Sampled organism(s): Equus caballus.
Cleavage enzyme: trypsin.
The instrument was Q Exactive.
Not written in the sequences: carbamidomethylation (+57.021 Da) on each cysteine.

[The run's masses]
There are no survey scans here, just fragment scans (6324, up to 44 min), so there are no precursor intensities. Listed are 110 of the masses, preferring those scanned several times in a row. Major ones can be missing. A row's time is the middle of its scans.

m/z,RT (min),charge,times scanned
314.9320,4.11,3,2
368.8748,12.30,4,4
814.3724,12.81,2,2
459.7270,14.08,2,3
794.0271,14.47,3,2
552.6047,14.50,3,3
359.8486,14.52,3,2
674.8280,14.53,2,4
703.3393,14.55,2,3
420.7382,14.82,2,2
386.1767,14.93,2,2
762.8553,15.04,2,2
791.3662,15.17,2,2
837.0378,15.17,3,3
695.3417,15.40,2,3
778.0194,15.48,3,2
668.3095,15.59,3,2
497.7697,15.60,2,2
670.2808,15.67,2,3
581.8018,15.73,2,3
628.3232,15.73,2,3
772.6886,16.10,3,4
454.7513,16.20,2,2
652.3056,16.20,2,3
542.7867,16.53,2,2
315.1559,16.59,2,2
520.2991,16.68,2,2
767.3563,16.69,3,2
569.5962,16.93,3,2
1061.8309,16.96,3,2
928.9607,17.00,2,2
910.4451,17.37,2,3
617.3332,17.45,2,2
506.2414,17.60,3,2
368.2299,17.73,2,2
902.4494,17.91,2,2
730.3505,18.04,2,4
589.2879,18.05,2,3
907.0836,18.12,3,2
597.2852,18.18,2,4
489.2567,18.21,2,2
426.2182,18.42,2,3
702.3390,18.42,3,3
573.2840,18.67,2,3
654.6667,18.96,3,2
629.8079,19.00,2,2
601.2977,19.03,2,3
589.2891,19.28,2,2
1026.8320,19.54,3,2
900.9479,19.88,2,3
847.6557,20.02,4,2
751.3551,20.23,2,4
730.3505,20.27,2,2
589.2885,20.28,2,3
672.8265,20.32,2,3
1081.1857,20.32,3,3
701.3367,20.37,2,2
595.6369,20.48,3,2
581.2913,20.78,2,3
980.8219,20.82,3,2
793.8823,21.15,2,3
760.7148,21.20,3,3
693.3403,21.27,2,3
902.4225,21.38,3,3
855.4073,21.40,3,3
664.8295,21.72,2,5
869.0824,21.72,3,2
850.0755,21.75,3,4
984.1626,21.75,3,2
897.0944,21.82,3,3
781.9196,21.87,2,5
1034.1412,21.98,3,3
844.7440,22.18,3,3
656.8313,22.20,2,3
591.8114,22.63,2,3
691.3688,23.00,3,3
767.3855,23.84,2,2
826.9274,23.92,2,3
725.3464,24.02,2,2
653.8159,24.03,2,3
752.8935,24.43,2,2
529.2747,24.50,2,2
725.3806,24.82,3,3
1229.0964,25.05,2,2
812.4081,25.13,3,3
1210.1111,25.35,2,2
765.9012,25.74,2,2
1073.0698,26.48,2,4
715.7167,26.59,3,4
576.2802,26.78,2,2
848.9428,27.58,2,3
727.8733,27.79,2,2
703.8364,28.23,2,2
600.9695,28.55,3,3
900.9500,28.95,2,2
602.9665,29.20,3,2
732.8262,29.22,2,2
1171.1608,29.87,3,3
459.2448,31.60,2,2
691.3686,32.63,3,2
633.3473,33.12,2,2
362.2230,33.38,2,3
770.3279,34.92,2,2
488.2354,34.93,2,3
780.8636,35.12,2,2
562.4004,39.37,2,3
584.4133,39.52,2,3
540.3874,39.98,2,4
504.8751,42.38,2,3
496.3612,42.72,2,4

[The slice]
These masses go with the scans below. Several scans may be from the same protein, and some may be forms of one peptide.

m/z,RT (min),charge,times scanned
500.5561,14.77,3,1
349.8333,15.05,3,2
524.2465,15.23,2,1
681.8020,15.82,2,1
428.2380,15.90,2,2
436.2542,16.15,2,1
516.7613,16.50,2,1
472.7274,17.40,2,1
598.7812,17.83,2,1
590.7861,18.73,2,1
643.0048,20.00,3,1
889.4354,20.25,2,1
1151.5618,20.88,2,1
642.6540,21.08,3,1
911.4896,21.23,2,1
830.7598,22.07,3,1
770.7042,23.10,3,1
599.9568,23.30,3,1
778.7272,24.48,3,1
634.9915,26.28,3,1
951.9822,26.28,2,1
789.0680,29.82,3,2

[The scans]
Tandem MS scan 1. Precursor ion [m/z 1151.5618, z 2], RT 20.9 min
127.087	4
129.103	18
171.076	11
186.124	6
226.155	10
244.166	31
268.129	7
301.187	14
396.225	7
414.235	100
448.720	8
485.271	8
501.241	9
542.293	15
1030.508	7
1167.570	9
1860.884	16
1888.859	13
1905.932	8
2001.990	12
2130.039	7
Labelled peaks:
- y2+, 244.166
- y3+, 301.187
- y4+, 414.235
- b21+, 1888.859
- y1-H2O+, 129.103
- y2-H2O+, 226.155
- y4-H2O+, 396.225
- a21+, 1860.884
- P(+15.99)G internal, 171.076
- KG internal, 186.124
- P(+15.99)GP internal, 268.129
Call: AGMP(+15.99)GPPGPVGPKGENGSVGEP(+15.99)GPK
Confidence: less likely, 15%
Competing matches: AGMPGPP(+15.99)GPVGPKGENGSVGEP(+15.99)GPK [less likely, 15%]; something unlisted [more likely than not, 70%]
Positional isomers that this scan does not fully resolve.
From: Surfactant protein D (SFTPD, A0A9L0SW71), if the peptide is right

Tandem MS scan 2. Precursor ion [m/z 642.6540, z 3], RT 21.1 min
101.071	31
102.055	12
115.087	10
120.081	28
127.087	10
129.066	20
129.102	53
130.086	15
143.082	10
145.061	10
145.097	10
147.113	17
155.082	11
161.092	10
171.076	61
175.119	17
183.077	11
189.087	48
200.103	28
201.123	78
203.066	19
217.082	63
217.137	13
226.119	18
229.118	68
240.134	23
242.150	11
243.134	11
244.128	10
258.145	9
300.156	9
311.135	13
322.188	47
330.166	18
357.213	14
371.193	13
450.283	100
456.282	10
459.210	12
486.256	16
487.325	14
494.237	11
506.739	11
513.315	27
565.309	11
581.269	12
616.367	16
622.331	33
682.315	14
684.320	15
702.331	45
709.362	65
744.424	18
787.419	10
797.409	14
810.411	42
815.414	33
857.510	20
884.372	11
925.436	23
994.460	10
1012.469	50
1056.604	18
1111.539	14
Labelled peaks:
- y1+, 147.113
- y3+, 450.283
- y4+, 565.309
- y5+, 622.331
- y6+, 709.362
- y7+, 810.411
- y8+, 925.436
- y9+, 1012.469
- y9++, 506.739
- y10+, 1111.539
- b2+, 217.082
- b3+, 330.166
- b4+, 459.210
- b6+, 702.331
- b7+, 815.414
- y1-H2O+, 129.102
- y1-NH3+, 130.086
- y9-H2O+, 994.460
- b6-H2O+, 684.320
- b7-H2O+, 797.409
- a2+, 189.087
- a7+, 787.419
- SG internal, 145.061
- DL-CO internal, 201.123
- SD internal, 203.066
- DL internal, 229.118
- EK-H2O internal, 240.134
- LE internal, 243.134
- KD internal, 244.128
- EK internal, 258.145
- KDI internal, 357.213
- KDIV internal, 456.282
- DLEK internal, 486.256
- imm(E), 102.055
- imm(F), 120.081
Call: TDLEKDIVSDTSGDFRK
Confidence: almost certain, 99%
From: Annexin (ANXA2, A0A9L0RJG1)

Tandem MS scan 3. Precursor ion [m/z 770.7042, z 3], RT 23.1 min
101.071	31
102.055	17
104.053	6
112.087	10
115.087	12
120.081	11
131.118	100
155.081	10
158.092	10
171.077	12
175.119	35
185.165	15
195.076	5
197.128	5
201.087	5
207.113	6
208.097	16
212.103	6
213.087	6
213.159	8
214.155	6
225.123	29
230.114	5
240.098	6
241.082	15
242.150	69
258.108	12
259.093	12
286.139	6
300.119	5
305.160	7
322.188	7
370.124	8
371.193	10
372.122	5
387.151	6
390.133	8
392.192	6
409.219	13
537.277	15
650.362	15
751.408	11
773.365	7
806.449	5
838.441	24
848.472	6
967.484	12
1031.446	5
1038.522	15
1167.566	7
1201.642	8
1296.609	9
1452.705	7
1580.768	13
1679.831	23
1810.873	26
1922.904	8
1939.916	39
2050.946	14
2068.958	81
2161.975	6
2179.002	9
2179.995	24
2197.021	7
Labelled peaks:
- y1+, 175.119
- y2+, 322.188
- y3+, 409.219
- y4+, 537.277
- y5+, 650.362
- y6+, 751.408
- y7+, 838.441
- y8+, 967.484
- y9+, 1038.522
- y10+, 1167.566
- y11+, 1296.609
- y12+, 1452.705
- y13+, 1580.768
- y14+, 1679.831
- y15+, 1810.873
- y16+, 1939.916
- y17+, 2068.958
- y18+, 2197.021
- b2+, 242.150
- b3+, 371.193
- y1-NH3+, 158.092
- y2-NH3+, 305.160
- y3-NH3+, 392.192
- y16-NH3+, 1922.904
- y17-H2O+, 2050.946
- y18-H2O+, 2179.002
- y18-NH3+, 2179.995
- b2-NH3+, 225.123
- a2+, 214.155
- EA internal, 201.087
- QE-CO internal, 230.114
- QE-H2O internal, 240.098
- EE-H2O internal, 241.082
- QE internal, 258.108
- EE internal, 259.093
- EEM-H2O internal, 372.122
- QEE internal, 387.151
- EEM internal, 390.133
- imm(Q), 101.071
- imm(E), 102.055
- imm(M), 104.053
- imm(R-NH3), 112.087
- imm(F), 120.081
Call: LQEEMVQREEAESTLQSFR
Confidence: almost certain, 99%
From: Vimentin (VIM, F7B5C4)

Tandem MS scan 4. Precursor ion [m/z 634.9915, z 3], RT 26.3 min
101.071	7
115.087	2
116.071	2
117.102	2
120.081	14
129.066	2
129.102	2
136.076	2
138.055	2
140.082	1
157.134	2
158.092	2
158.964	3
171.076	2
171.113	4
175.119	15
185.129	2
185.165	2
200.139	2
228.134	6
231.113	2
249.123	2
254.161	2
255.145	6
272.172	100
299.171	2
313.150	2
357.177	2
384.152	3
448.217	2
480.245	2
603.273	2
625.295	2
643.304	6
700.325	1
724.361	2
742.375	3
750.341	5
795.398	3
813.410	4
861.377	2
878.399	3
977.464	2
Labelled peaks:
- y1+, 175.119
- y2+, 272.172
- y5+, 603.273
- y6+, 750.341
- y7+, 878.399
- y8+, 977.464
- b2+, 171.113
- b4+, 357.177
- b7+, 643.304
- b8+, 742.375
- b9+, 813.410
- y1-NH3+, 158.092
- y2-H2O+, 254.161
- y2-NH3+, 255.145
- y7-NH3+, 861.377
- b7-H2O+, 625.295
- b8-H2O+, 724.361
- b9-H2O+, 795.398
- GA internal, 129.066
- AI-CO internal, 157.134
- AI internal, 185.129
- QV-CO internal, 200.139
- QV internal, 228.134
- FT-H2O internal, 231.113
- FT internal, 249.123
- QVA internal, 299.171
- imm(Q), 101.071
- imm(F), 120.081
Call: IGADGTQVAIVQFTDDPR
Confidence: almost certain, 99%
From: Collagen alpha-1(XIV) chain (COL14A1, A0A9L0RD15)

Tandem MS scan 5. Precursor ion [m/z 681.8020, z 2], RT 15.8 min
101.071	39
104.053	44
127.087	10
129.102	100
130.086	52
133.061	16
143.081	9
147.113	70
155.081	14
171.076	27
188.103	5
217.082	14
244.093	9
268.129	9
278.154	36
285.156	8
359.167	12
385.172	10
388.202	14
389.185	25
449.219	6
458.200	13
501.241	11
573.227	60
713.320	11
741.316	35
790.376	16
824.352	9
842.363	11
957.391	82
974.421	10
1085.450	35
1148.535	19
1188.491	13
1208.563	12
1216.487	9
Labelled peaks:
- y1+, 147.113
- y2+, 278.154
- y7+, 790.376
- y10+, 1148.535
- b4+, 458.200
- b5+, 573.227
- b7+, 741.316
- b8+, 842.363
- b9+, 957.391
- b10+, 1085.450
- b11+, 1216.487
- y1-H2O+, 129.102
- y1-NH3+, 130.086
- y3-H2O+, 388.202
- y3-NH3+, 389.185
- b8-H2O+, 824.352
- a7+, 713.320
- a11+, 1188.491
- TD internal, 217.082
- DQ internal, 244.093
- DSR internal, 359.167
- DPAT internal, 385.172
- imm(Q), 101.071
- imm(M), 104.053
Call: (+42.01)-GDSRDPATDQMK
Confidence: almost certain, 99%
From: Catalase (CAT, F7D854)

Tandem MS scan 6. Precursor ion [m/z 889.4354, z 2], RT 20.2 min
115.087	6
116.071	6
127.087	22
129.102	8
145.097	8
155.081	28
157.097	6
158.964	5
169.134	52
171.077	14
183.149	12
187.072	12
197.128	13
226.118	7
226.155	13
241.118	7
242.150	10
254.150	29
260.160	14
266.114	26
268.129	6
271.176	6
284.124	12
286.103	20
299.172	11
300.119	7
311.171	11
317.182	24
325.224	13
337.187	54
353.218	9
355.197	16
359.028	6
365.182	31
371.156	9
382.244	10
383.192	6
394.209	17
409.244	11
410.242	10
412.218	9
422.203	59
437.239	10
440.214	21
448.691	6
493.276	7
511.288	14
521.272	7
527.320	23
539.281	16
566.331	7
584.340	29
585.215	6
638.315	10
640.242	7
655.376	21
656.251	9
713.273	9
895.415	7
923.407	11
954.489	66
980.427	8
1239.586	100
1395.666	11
Labelled peaks:
- y2+, 260.160
- y3+, 317.182
- y5+, 527.320
- y6+, 584.340
- y7+, 655.376
- y10+, 954.489
- y13+, 1239.586
- y15+, 1395.666
- b2+, 187.072
- b3+, 284.124
- b4+, 383.192
- b5+, 440.214
- b6+, 539.281
- y1-H2O+, 129.102
- y2-H2O+, 242.150
- y3-H2O+, 299.172
- y9-H2O++, 412.218
- b3-H2O+, 266.114
- b4-H2O+, 365.182
- b5-H2O+, 422.203
- b6-H2O+, 521.272
- a4+, 355.197
- a6+, 511.288
- GP-CO internal, 127.087
- GP internal, 155.081
- VG internal, 157.097
- PV-CO internal, 169.134
- P(+15.99)G internal, 171.077
- PV internal, 197.128
- AGP internal, 226.118
- GPV internal, 254.150
- P(+15.99)GD internal, 286.103
- P(+15.99)GE internal, 300.119
- GPVG internal, 311.171
- PVGV internal, 353.218
- P(+15.99)GEA internal, 371.156
- P(+15.99)GDP(+15.99)GE internal, 585.215
Call: EGPVGVP(+15.99)GDP(+15.99)GEAGPIGP(+15.99)K
Confidence: more likely than not, 70%
Competing matches: something unlisted [less likely, 30%]
From: Collagen alpha-1(VI) chain (COL6A1, A0A3Q2KM06), if the peptide is right

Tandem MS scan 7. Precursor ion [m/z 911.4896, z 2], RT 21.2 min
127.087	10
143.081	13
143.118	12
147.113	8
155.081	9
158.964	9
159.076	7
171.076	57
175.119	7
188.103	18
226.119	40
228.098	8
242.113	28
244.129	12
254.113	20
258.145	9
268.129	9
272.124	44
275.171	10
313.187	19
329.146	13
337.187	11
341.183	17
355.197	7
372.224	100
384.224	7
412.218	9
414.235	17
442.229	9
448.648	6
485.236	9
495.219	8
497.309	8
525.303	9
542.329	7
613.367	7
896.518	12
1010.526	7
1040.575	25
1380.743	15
Labelled peaks:
- y1+, 147.113
- y2+, 275.171
- y3+, 372.224
- y5+, 542.329
- y6+, 613.367
- y9+, 896.518
- y11+, 1040.575
- y15+, 1380.743
- b4+, 341.183
- b5+, 442.229
- y2-NH3+, 258.145
- y3-NH3+, 355.197
- y5-NH3+, 525.303
- a2+, 143.118
- a4+, 313.187
- a5+, 414.235
- VGS-H2O internal, 226.119
- P(+15.99)GA internal, 242.113
- VGS internal, 244.129
- P(+15.99)GT-H2O internal, 254.113
- P(+15.99)GT internal, 272.124
- GTP(+15.99)G internal, 329.146
- P(+15.99)GIAG internal, 412.218
- P(+15.99)GAVGS internal, 485.236
Call: GLP(+15.99)GTP(+15.99)GAVGSP(+15.99)GIAGIPQK
Confidence: less likely, 35%
Competing matches: something unlisted [more likely than not, 65%]
From: Collagen type IV alpha 2 chain (COL4A2, F6Q0M8), if the peptide is right

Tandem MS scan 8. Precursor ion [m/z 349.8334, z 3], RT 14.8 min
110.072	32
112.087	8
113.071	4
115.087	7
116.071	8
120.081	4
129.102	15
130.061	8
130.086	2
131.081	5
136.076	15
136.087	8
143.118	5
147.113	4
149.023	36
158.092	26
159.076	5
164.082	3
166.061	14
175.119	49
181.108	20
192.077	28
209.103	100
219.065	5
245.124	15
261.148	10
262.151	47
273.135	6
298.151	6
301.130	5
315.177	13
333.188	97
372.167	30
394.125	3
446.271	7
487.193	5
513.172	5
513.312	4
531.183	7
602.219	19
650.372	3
Labelled peaks:
- y1+, 175.119
- y2+, 262.151
- y3+, 333.188
- y4+, 446.271
- b2+, 209.103
- b3+, 372.167
- b4+, 487.193
- b5+, 602.219
- y1-NH3+, 158.092
- y2-NH3+, 245.124
- y3-H2O+, 315.177
- a2+, 181.108
- AS-CO internal, 131.081
- AS internal, 159.076
- HY-CO internal, 273.135
- HY internal, 301.130
- YDD internal, 394.125
- HYDD internal, 531.183
- imm(H), 110.072
- imm(R-NH3), 112.087
- imm(Y), 136.076
Call: AHYDDIASR
Confidence: almost certain, 99%
From: IF rod domain-containing protein (KRT88, F6ST15)

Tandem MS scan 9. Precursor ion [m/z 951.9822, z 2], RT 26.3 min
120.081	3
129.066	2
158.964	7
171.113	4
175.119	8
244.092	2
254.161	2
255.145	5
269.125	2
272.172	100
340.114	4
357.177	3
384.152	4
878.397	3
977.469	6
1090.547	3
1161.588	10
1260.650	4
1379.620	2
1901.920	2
The same neutral mass as scan 4, in a different charge state and at about the same time. Recurring here: that scan's b2+, b4+, y1+, y2+, y7+ and y8+.
Labelled peaks:
- y1+, 175.119
- y2+, 272.172
- y7+, 878.397
- y8+, 977.469
- y9+, 1090.547
- y10+, 1161.588
- y11+, 1260.650
- b2+, 171.113
- b4+, 357.177
- y2-H2O+, 254.161
- y2-NH3+, 255.145
- GA internal, 129.066
- GAD internal, 244.092
- imm(F), 120.081
Call: IGADGTQVAIVQFTDDPR
Confidence: almost certain, 99%
From: Collagen alpha-1(XIV) chain (COL14A1, A0A9L0RD15)

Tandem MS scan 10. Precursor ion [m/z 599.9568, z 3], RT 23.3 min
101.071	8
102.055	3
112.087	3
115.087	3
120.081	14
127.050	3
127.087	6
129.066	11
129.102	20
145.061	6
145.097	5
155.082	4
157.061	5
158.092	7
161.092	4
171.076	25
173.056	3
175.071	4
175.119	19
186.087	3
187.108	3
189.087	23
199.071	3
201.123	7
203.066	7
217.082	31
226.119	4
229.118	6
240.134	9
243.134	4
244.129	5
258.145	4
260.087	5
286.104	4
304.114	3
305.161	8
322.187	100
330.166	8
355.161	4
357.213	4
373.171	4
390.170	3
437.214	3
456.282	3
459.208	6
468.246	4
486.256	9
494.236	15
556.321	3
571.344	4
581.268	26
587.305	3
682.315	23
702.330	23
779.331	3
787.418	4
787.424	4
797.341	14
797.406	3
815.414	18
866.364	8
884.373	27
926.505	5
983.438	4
Relative to scan 2, the neutral mass is about 128.09 Da lighter. Recurring here: scan 2's b2+, b3+, b4+, b6+ and b7+. Moved by the same mass: that scan's y3+ to 322.187 (y2+ here), y4+ to 437.214 (y3+ here), y5+ to 494.236 (y4+ here), y6+ to 581.268 (y5+ here), y7+ to 682.315 (y6+ here).
Labelled peaks:
- y1+, 175.119
- y2+, 322.187
- y3+, 437.214
- y4+, 494.236
- y5+, 581.268
- y6+, 682.315
- y7+, 797.341
- y8+, 884.373
- y9+, 983.438
- b2+, 217.082
- b3+, 330.166
- b4+, 459.208
- b5+, 587.305
- b6+, 702.330
- b7+, 815.414
- y1-NH3+, 158.092
- y2-NH3+, 305.161
- y7-H2O+, 779.331
- y7-H2O++, 390.170
- y8-H2O+, 866.364
- b2-H2O+, 199.071
- b7-H2O+, 797.406
- a2+, 189.087
- a7+, 787.418
- SG-H2O internal, 127.050
- SG internal, 145.061
- GD internal, 173.056
- SD-CO internal, 175.071
- VS internal, 187.108
- DL-CO internal, 201.123
- SD internal, 203.066
- DL internal, 229.118
- EK-H2O internal, 240.134
- LE internal, 243.134
- KD internal, 244.129
- EK internal, 258.145
- SGD internal, 260.087
- SDT-H2O internal, 286.104
- SDT internal, 304.114
- EKD-H2O internal, 355.161
- KDI internal, 357.213
- EKD internal, 373.171
- KDIV internal, 456.282
- DLEK internal, 486.256
- imm(E), 102.055
- imm(R-NH3), 112.087
- imm(F), 120.081
Call: TDLEKDIVSDTSGDFR
Confidence: almost certain, 99%
From: Annexin (ANXA2, A0A9L0RJG1)

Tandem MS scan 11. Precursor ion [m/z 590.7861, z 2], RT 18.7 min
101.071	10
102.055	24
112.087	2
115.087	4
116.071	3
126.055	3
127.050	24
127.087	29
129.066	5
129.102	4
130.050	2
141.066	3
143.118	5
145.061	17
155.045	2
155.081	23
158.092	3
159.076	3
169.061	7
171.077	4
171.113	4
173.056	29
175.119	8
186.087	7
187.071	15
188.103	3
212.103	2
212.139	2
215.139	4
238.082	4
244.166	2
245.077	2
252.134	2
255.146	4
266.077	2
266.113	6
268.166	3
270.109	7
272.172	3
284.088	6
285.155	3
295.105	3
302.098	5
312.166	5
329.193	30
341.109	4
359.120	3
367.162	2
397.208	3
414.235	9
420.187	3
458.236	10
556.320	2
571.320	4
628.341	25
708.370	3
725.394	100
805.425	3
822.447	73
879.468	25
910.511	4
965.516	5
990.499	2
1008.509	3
Labelled peaks:
- y1+, 175.119
- y2+, 272.172
- y3+, 329.193
- y4+, 458.236
- y5+, 571.320
- y6+, 628.341
- y7+, 725.394
- y8+, 822.447
- y9+, 879.468
- y10+, 1008.509
- b2+, 173.056
- b3+, 302.098
- b4+, 359.120
- y1-NH3+, 158.092
- y2-NH3+, 255.146
- y3-NH3+, 312.166
- y7-NH3+, 708.370
- y8-NH3+, 805.425
- y10-H2O+, 990.499
- b2-H2O+, 155.045
- b3-H2O+, 284.088
- b4-H2O+, 341.109
- a2+, 145.061
- GP-CO internal, 127.087
- GL-CO internal, 143.118
- GP internal, 155.081
- EG-CO internal, 159.076
- EG-H2O internal, 169.061
- GL internal, 171.113
- EG internal, 187.071
- DE internal, 245.077
- GPP internal, 252.134
- PGL internal, 268.166
- PGLE internal, 397.208
- imm(E), 102.055
- imm(R-NH3), 112.087
Call: GDEGPPGLEGPR
Confidence: almost certain, 99%
From: Collagen alpha-1(VI) chain (COL6A1, A0A3Q2KM06)

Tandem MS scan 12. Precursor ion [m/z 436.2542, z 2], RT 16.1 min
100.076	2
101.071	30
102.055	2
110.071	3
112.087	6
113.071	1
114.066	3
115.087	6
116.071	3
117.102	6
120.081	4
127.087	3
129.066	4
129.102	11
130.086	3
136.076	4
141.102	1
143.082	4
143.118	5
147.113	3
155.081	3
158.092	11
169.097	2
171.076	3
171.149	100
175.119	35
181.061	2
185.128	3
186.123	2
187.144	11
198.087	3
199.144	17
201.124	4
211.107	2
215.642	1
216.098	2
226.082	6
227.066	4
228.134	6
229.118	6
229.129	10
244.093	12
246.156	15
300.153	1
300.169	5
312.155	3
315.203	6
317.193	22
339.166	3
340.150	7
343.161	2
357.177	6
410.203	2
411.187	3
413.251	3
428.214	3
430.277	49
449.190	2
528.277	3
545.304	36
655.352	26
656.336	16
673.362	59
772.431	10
Labelled peaks:
- y1+, 175.119
- y2+, 246.156
- y3+, 317.193
- y4+, 430.277
- y4++, 215.642
- y5+, 545.304
- y6+, 673.362
- y7+, 772.431
- b2+, 199.144
- y1-NH3+, 158.092
- y2-NH3+, 229.129
- y3-NH3+, 300.169
- y4-NH3+, 413.251
- y5-NH3+, 528.277
- y6-H2O+, 655.352
- y6-NH3+, 656.336
- a2+, 171.149
- AA-CO internal, 115.087
- AA internal, 143.082
- LA internal, 185.128
- DL-CO internal, 201.124
- QD-CO internal, 216.098
- VQ internal, 228.134
- DL internal, 229.118
- QD internal, 244.093
- DLA internal, 300.153
- VQD internal, 343.161
- QDL internal, 357.177
- QDLA internal, 428.214
- imm(Q), 101.071
- imm(R-NH3), 112.087
Call: VVQDLAAR
Confidence: almost certain, 99%
From: Laminin subunit beta 2 (LAMB2, F7BK38)

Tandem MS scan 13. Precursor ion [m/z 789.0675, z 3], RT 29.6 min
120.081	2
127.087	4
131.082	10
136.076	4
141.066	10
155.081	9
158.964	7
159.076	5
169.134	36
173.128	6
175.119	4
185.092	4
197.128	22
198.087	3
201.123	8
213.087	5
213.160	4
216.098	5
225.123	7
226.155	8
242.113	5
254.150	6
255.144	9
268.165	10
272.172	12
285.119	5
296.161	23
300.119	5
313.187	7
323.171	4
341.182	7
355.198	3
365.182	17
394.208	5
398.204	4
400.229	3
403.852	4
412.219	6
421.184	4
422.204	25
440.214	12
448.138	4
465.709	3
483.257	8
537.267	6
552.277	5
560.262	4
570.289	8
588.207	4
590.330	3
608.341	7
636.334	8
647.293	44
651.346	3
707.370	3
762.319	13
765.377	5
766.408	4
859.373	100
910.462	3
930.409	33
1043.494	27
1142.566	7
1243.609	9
Labelled peaks:
- y1+, 175.119
- y2+, 272.172
- y3+, 400.229
- y4+, 560.262
- y5+, 647.293
- y6+, 762.319
- y7+, 859.373
- y8+, 930.409
- y8++, 465.709
- y9+, 1043.494
- y10+, 1142.566
- y11+, 1243.609
- b2+, 225.123
- b3+, 296.161
- b5+, 440.214
- b6+, 537.267
- b7+, 636.334
- b8+, 707.370
- y2-NH3+, 255.144
- y7-H2O++, 421.184
- b4-H2O+, 365.182
- b5-H2O+, 422.204
- a2+, 197.128
- a3+, 268.165
- a5+, 412.219
- a7+, 608.341
- GP-CO internal, 127.087
- AS-CO internal, 131.082
- AS-H2O internal, 141.066
- GP internal, 155.081
- AS internal, 159.076
- SI-CO internal, 173.128
- PD-CO internal, 185.092
- ASG-H2O internal, 198.087
- SI internal, 201.123
- PD internal, 213.087
- VL internal, 213.160
- ASG internal, 216.098
- SGP internal, 242.113
- GPV internal, 254.150
- PDS internal, 300.119
- SGPV internal, 341.182
- PVATGG internal, 483.257
- PDSCQ internal, 588.207
Call: (-17.03)-QIASGPVATGGSITVLAPDSCQPR
Confidence: almost certain, 99%

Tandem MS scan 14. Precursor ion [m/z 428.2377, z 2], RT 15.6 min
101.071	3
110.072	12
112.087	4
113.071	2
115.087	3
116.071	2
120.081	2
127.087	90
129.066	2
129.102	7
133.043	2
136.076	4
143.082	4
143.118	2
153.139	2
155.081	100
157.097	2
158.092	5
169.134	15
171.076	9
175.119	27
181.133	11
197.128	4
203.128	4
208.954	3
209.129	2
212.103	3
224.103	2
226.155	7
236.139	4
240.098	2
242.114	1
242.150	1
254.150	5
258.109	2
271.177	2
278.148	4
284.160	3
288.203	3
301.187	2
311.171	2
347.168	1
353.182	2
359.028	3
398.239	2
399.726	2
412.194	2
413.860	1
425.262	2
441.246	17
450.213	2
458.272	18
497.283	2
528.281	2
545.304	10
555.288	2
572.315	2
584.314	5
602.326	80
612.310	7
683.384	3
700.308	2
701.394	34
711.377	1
Labelled peaks:
- y1+, 175.119
- y2+, 288.203
- y4+, 458.272
- y5+, 545.304
- y6+, 602.326
- y7+, 701.394
- y8++, 399.726
- b2+, 155.081
- b3+, 254.150
- b4+, 311.171
- y1-NH3+, 158.092
- y2-NH3+, 271.177
- y4-NH3+, 441.246
- y5-NH3+, 528.281
- y6-H2O+, 584.314
- y7-H2O+, 683.384
- b3-H2O+, 236.139
- a2+, 127.087
- a3+, 226.155
- VG-CO internal, 129.102
- P(+15.99)G-CO internal, 143.082
- VG internal, 157.097
- PV-CO internal, 169.134
- P(+15.99)G internal, 171.076
- PV internal, 197.128
- GSP(+15.99)-H2O internal, 240.098
- GSP(+15.99) internal, 258.109
- P(+15.99)GL internal, 284.160
- imm(R-NH3), 112.087
Call: GPVGSP(+15.99)GLR
Confidence: more likely than not, 75%
Competing matches: something unlisted [less likely, 25%]
From: Collagen type IV alpha 2 chain (COL4A2, F6Q0M8), if the peptide is right

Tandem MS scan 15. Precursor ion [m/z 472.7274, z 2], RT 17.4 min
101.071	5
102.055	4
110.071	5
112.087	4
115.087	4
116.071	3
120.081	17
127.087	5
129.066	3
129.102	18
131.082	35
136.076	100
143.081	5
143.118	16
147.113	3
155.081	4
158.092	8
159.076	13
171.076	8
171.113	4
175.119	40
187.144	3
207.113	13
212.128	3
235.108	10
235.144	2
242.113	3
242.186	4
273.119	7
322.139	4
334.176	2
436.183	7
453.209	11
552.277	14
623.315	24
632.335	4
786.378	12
Labelled peaks:
- y1+, 175.119
- y3+, 453.209
- y4+, 552.277
- y5+, 623.315
- y6+, 786.378
- b2+, 159.076
- b3+, 322.139
- y1-NH3+, 158.092
- y2-NH3+, 273.119
- y3-NH3+, 436.183
- a2+, 131.082
- AV-CO internal, 143.118
- AV internal, 171.113
- AY-CO internal, 207.113
- AY internal, 235.108
- YAV internal, 334.176
- imm(R-NH3), 112.087
- imm(Y), 136.076
Call: SAYAVYDR
Confidence: almost certain, 99%
From: Tenascin (TNC, A0A3Q2HD92)

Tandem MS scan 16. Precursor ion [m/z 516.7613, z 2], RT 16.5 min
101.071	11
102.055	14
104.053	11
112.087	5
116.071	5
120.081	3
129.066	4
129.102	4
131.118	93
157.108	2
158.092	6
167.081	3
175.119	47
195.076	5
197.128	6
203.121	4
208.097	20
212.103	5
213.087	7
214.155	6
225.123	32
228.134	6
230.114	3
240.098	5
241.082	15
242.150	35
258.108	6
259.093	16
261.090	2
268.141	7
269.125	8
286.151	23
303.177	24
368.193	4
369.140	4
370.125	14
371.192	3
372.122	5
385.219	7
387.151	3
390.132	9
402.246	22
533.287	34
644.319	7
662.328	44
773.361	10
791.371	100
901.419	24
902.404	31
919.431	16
Against scan 3, this peptide measures about 1277.58 Da lighter. Recurring here: scan 3's b2+, b3+ and y1+. Shifted by that mass: that scan's y13+ to 303.177 (y2+ here), y14+ to 402.246 (y3+ here), y15+ to 533.287 (y4+ here), y16+ to 662.328 (y5+ here), y17+ to 791.371 (y6+ here).
Labelled peaks:
- y1+, 175.119
- y2+, 303.177
- y3+, 402.246
- y4+, 533.287
- y5+, 662.328
- y6+, 791.371
- y7+, 919.431
- b2+, 242.150
- b3+, 371.192
- y1-H2O+, 157.108
- y1-NH3+, 158.092
- y2-NH3+, 286.151
- y3-NH3+, 385.219
- y5-H2O+, 644.319
- y6-H2O+, 773.361
- y7-H2O+, 901.419
- y7-NH3+, 902.404
- b2-NH3+, 225.123
- a2+, 214.155
- VQ internal, 228.134
- QE-CO internal, 230.114
- QE-H2O internal, 240.098
- EE-H2O internal, 241.082
- QE internal, 258.108
- EE internal, 259.093
- EM internal, 261.090
- QEE-H2O internal, 369.140
- EEM-H2O internal, 372.122
- QEE internal, 387.151
- EEM internal, 390.132
- imm(Q), 101.071
- imm(E), 102.055
- imm(M), 104.053
- imm(R-NH3), 112.087
Call: LQEEMVQR
Confidence: almost certain, 99%
From: Vimentin (VIM, F7B5C4)

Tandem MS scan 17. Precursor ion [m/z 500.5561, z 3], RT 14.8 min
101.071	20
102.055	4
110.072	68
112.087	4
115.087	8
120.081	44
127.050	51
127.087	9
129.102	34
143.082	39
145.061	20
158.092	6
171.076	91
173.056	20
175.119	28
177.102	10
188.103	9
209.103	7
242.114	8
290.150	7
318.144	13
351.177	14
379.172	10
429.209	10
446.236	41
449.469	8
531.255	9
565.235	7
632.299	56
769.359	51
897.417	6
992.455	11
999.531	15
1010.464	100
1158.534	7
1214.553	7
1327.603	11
Labelled peaks:
- y1+, 175.119
- y4+, 446.236
- y6+, 632.299
- y7+, 769.359
- y9+, 897.417
- y10+, 1010.464
- y12+, 1214.553
- y13+, 1327.603
- b2+, 173.056
- y1-NH3+, 158.092
- y4-NH3+, 429.209
- y10-H2O+, 992.455
- a2+, 145.061
- P(+15.99)G-CO internal, 143.082
- P(+15.99)G internal, 171.076
- AH internal, 209.103
- P(+15.99)GA internal, 242.114
- P(+15.99)GF internal, 318.144
- P(+15.99)GAH internal, 379.172
- P(+15.99)GAHGE internal, 565.235
- imm(E), 102.055
- imm(H), 110.072
- imm(R-NH3), 112.087
- imm(F), 120.081
Call: GDP(+15.99)GFP(+15.99)GAHGEP(+15.99)GTR
Confidence: more likely than not, 75%
Competing matches: something unlisted [less likely, 25%]
From: Collagen type IV alpha 2 chain (COL4A2, F6Q0M8), if the peptide is right

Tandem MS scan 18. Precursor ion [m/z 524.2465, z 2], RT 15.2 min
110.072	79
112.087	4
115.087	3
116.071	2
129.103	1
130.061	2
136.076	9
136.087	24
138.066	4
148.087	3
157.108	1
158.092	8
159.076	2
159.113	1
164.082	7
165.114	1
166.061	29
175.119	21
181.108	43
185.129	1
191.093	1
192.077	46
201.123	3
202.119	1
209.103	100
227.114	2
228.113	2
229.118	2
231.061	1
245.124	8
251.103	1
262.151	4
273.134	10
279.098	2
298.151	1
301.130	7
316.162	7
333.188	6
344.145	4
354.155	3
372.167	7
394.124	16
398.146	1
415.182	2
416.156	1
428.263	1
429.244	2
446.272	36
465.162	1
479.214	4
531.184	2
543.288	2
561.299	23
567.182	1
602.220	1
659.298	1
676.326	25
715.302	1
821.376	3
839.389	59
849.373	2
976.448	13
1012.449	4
The same neutral mass as scan 8, in a different charge state and at about the same time. Recurring here: that scan's b2+, b3+, b5+, y1+, y2+, y3+ and y4+.
Labelled peaks:
- y1+, 175.119
- y2+, 262.151
- y3+, 333.188
- y4+, 446.272
- y5+, 561.299
- y6+, 676.326
- y7+, 839.389
- y8+, 976.448
- b2+, 209.103
- b3+, 372.167
- b5+, 602.220
- b6+, 715.302
- y1-H2O+, 157.108
- y1-NH3+, 158.092
- y2-NH3+, 245.124
- y3-NH3+, 316.162
- y4-H2O+, 428.263
- y4-NH3+, 429.244
- y5-H2O+, 543.288
- y6-NH3+, 659.298
- y7-H2O+, 821.376
- b2-H2O+, 191.093
- b3-H2O+, 354.155
- a2+, 181.108
- AS internal, 159.076
- IA internal, 185.129
- DI-CO internal, 201.123
- DI internal, 229.118
- DD internal, 231.061
- YD-CO internal, 251.103
- HY-CO internal, 273.134
- YD internal, 279.098
- HY internal, 301.130
- DDI internal, 344.145
- YDD internal, 394.124
- DDIA internal, 415.182
- HYD internal, 416.156
- HYDD internal, 531.184
- imm(H), 110.072
- imm(R-NH3), 112.087
- imm(Y), 136.076
Call: AHYDDIASR
Confidence: almost certain, 99%
From: IF rod domain-containing protein (KRT88, F6ST15)

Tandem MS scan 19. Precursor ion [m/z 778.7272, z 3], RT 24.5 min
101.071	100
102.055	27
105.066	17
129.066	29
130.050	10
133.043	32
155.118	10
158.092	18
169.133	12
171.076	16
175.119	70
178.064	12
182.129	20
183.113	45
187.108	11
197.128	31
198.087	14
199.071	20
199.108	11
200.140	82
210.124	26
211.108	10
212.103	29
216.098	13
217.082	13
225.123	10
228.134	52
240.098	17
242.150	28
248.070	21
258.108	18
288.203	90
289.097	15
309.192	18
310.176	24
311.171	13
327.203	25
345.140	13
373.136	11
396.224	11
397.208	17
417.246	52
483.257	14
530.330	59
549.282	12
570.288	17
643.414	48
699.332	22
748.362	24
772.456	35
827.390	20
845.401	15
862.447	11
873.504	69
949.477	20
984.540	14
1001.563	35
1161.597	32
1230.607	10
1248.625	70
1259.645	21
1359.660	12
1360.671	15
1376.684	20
Labelled peaks:
- y1+, 175.119
- y2+, 288.203
- y3+, 417.246
- y4+, 530.330
- y5+, 643.414
- y6+, 772.456
- y7+, 873.504
- y8+, 1001.563
- y9+, 1161.597
- y10+, 1248.625
- y11+, 1376.684
- b2+, 228.134
- b3+, 327.203
- b8+, 845.401
- y1-NH3+, 158.092
- y8-NH3+, 984.540
- y10-H2O+, 1230.607
- y11-NH3+, 1359.660
- b2-H2O+, 210.124
- b2-NH3+, 211.108
- b3-H2O+, 309.192
- b3-NH3+, 310.176
- b4-H2O+, 396.224
- b4-NH3+, 397.208
- b5-H2O+, 483.257
- b6-H2O+, 570.288
- b7-H2O+, 699.332
- b8-H2O+, 827.390
- a1+, 101.071
- a2+, 200.140
- VS internal, 187.108
- QS-H2O internal, 198.087
- SE-H2O internal, 199.071
- QS internal, 216.098
- SE internal, 217.082
- EQ-H2O internal, 240.098
- QL internal, 242.150
- SC internal, 248.070
- EQ internal, 258.108
- CQ internal, 289.097
- SEQ internal, 345.140
- imm(E), 102.055
- imm(C(cam)), 133.043
- y11-NH3+ isotope, 1360.671
Call: QVVSSSEQLQSCQTEIIELR
Confidence: almost certain, 99%
Probable second peptide in the scan: VPTPNVSVVDLTCR/2 at m/z 778.91, with b2+ 197.128, y4+ 549.282, y7+ 862.447, y8+ 949.477, y11+ 1259.645

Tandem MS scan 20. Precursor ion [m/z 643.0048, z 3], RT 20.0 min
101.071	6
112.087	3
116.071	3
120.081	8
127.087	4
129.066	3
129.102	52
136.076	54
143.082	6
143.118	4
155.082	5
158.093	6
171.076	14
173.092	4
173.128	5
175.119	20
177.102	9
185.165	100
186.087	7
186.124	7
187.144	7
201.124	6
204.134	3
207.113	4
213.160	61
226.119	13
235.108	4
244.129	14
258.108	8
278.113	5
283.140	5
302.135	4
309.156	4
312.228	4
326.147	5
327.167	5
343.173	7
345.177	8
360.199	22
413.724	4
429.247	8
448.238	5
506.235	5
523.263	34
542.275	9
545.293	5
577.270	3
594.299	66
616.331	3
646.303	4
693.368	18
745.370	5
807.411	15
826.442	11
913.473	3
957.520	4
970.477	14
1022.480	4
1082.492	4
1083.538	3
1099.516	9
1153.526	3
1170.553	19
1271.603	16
Labelled peaks:
- y1+, 175.119
- y3+, 360.199
- y4+, 523.263
- y5+, 594.299
- y6+, 693.368
- y7+, 807.411
- y8+, 970.477
- y9+, 1099.516
- y10+, 1170.553
- y11+, 1271.603
- b2+, 213.160
- b3+, 312.228
- b9+, 957.520
- y1-NH3+, 158.093
- y3-NH3+, 343.173
- y4-NH3+, 506.235
- y5-NH3+, 577.270
- y9-NH3+, 1082.492
- y10-NH3+, 1153.526
- a2+, 185.165
- TA-H2O internal, 155.082
- TA internal, 173.092
- VT-CO internal, 173.128
- GQ internal, 186.087
- VT internal, 201.124
- AY-CO internal, 207.113
- AY internal, 235.108
- DK internal, 244.129
- YN internal, 278.113
- TAE internal, 302.135
- TDK-H2O internal, 327.167
- TDK internal, 345.177
- imm(Q), 101.071
- imm(R-NH3), 112.087
- imm(Y), 136.076
Call: VLVTDKTAEYNVAYGQR
Confidence: almost certain, 99%
From: Collagen alpha-1(VI) chain (COL6A1, A0A3Q2KM06)

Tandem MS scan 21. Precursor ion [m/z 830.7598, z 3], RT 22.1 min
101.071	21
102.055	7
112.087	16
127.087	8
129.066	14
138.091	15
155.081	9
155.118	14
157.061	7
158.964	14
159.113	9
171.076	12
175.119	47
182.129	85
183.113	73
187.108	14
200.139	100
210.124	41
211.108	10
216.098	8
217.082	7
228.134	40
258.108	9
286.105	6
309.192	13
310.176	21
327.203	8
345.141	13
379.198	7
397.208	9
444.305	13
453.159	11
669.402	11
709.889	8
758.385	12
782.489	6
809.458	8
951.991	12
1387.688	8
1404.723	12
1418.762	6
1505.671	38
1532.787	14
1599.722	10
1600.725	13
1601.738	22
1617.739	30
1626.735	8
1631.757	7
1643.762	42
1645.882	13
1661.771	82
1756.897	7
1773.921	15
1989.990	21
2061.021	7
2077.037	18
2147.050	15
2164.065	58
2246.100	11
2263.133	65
Compared with scan 19, this peptide measures about 156.10 Da heavier. Recurring here: that scan's b2+, b3+ and y1+. Moved by the same mass: scan 19's y2+ to 444.305 (y3+ here), y10+ to 1404.723 (y11+ here), y11+ to 1532.787 (y12+ here).
Labelled peaks:
- y1+, 175.119
- y3+, 444.305
- y11+, 1404.723
- y12+, 1532.787
- y13+, 1645.882
- y14+, 1773.921
- y15++, 951.991
- y16+, 1989.990
- y17+, 2077.037
- y18+, 2164.065
- y19+, 2263.133
- b2+, 228.134
- b3+, 327.203
- y5-NH3+, 669.402
- y6-NH3+, 782.489
- y11-NH3+, 1387.688
- y12-NH3++, 758.385
- y14-NH3+, 1756.897
- y18-NH3+, 2147.050
- y19-NH3+, 2246.100
- b2-H2O+, 210.124
- b2-NH3+, 211.108
- b3-H2O+, 309.192
- b3-NH3+, 310.176
- b4-NH3+, 397.208
- a1+, 101.071
- a2+, 200.139
- VS-CO internal, 159.113
- VS internal, 187.108
- QS internal, 216.098
- SE internal, 217.082
- EQ internal, 258.108
- SEQ internal, 345.141
- imm(E), 102.055
- imm(R-NH3), 112.087
Call: QVVSSSEQLQSCQTEIIELRR
Confidence: almost certain, 99%

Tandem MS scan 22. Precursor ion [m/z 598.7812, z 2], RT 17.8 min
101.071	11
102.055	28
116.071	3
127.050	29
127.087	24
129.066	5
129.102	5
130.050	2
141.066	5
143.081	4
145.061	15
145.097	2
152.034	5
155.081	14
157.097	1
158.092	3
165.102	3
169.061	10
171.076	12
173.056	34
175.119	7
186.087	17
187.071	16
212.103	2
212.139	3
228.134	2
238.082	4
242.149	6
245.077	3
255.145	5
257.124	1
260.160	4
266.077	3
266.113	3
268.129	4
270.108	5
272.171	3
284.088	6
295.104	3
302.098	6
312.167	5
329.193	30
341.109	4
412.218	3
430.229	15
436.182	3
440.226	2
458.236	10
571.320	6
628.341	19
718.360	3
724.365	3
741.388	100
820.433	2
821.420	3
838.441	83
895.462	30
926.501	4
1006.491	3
Against scan 11, the neutral mass is about 15.99 Da heavier. Recurring here: that scan's b2+, b3+, y1+, y2+, y3+, y4+, y5+ and y6+. Moved by the same mass: that scan's y7+ to 741.388, y8+ to 838.441, y9+ to 895.462.
Labelled peaks:
- y1+, 175.119
- y2+, 272.171
- y3+, 329.193
- y4+, 458.236
- y5+, 571.320
- y6+, 628.341
- y7+, 741.388
- y8+, 838.441
- y9+, 895.462
- b2+, 173.056
- b3+, 302.098
- y1-NH3+, 158.092
- y2-NH3+, 255.145
- y3-NH3+, 312.167
- y4-H2O+, 440.226
- y7-NH3+, 724.365
- y8-H2O+, 820.433
- y8-NH3+, 821.420
- y10-H2O+, 1006.491
- b3-H2O+, 284.088
- b4-H2O+, 341.109
- a2+, 145.061
- GP-CO internal, 127.087
- P(+15.99)G-CO internal, 143.081
- GP internal, 155.081
- EG-H2O internal, 169.061
- P(+15.99)G internal, 171.076
- EG internal, 187.071
- DE internal, 245.077
- GPP(+15.99) internal, 268.129
- imm(E), 102.055
Call: GDEGPP(+15.99)GLEGPR
Confidence: highly likely, 90%
From: Collagen alpha-1(VI) chain (COL6A1, A0A3Q2KM06)

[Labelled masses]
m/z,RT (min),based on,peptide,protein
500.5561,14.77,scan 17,GDP(+15.99)GFP(+15.99)GAHGEP(+15.99)GTR (uncertain),"COL4A2, if the peptide is right"
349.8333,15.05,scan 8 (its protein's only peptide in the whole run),AHYDDIASR,KRT88 (rests on one peptide)
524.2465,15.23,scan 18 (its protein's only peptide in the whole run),AHYDDIASR,KRT88 (rests on one peptide)
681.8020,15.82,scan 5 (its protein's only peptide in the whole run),(+42.01)-GDSRDPATDQMK,CAT (rests on one peptide)
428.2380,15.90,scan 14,GPVGSP(+15.99)GLR (uncertain),"COL4A2, if the peptide is right"
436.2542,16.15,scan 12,VVQDLAAR,LAMB2
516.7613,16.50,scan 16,LQEEMVQR,VIM
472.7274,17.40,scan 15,SAYAVYDR,TNC
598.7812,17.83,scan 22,GDEGPP(+15.99)GLEGPR,COL6A1
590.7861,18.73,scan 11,GDEGPPGLEGPR,COL6A1
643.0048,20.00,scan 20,VLVTDKTAEYNVAYGQR,COL6A1
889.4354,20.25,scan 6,EGPVGVP(+15.99)GDP(+15.99)GEAGPIGP(+15.99)K (uncertain),"COL6A1, if the peptide is right"
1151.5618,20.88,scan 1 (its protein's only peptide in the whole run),AGMP(+15.99)GPPGPVGPKGENGSVGEP(+15.99)GPK (only a guess),"SFTPD, if the peptide is right (rests on one peptide)"
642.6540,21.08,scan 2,TDLEKDIVSDTSGDFRK,ANXA2
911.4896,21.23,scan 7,GLP(+15.99)GTP(+15.99)GAVGSP(+15.99)GIAGIPQK (only a guess),"COL4A2, if the peptide is right"
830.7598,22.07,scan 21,QVVSSSEQLQSCQTEIIELRR,-
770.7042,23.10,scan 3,LQEEMVQREEAESTLQSFR,VIM
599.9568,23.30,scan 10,TDLEKDIVSDTSGDFR,ANXA2
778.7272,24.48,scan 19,QVVSSSEQLQSCQTEIIELR,-
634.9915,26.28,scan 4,IGADGTQVAIVQFTDDPR,COL14A1
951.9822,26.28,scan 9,IGADGTQVAIVQFTDDPR,COL14A1
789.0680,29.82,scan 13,(-17.03)-QIASGPVATGGSITVLAPDSCQPR,-

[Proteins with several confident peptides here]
- Scans 2 and 10: 2 peptides of Annexin (ANXA2, A0A9L0RJG1). These scans cover residues 209-225 of its 395 residues.
- Scans 3 and 16: 2 peptides of Vimentin (VIM, F7B5C4). These scans cover residues 189-207 of its 471 residues.
- Scans 11, 20 and 22: 2 peptides of Collagen alpha-1(VI) chain (COL6A1, A0A3Q2KM06). These scans cover residues 479-490 and 984-1000 of its 1027 residues. Scan 6 may belong here too.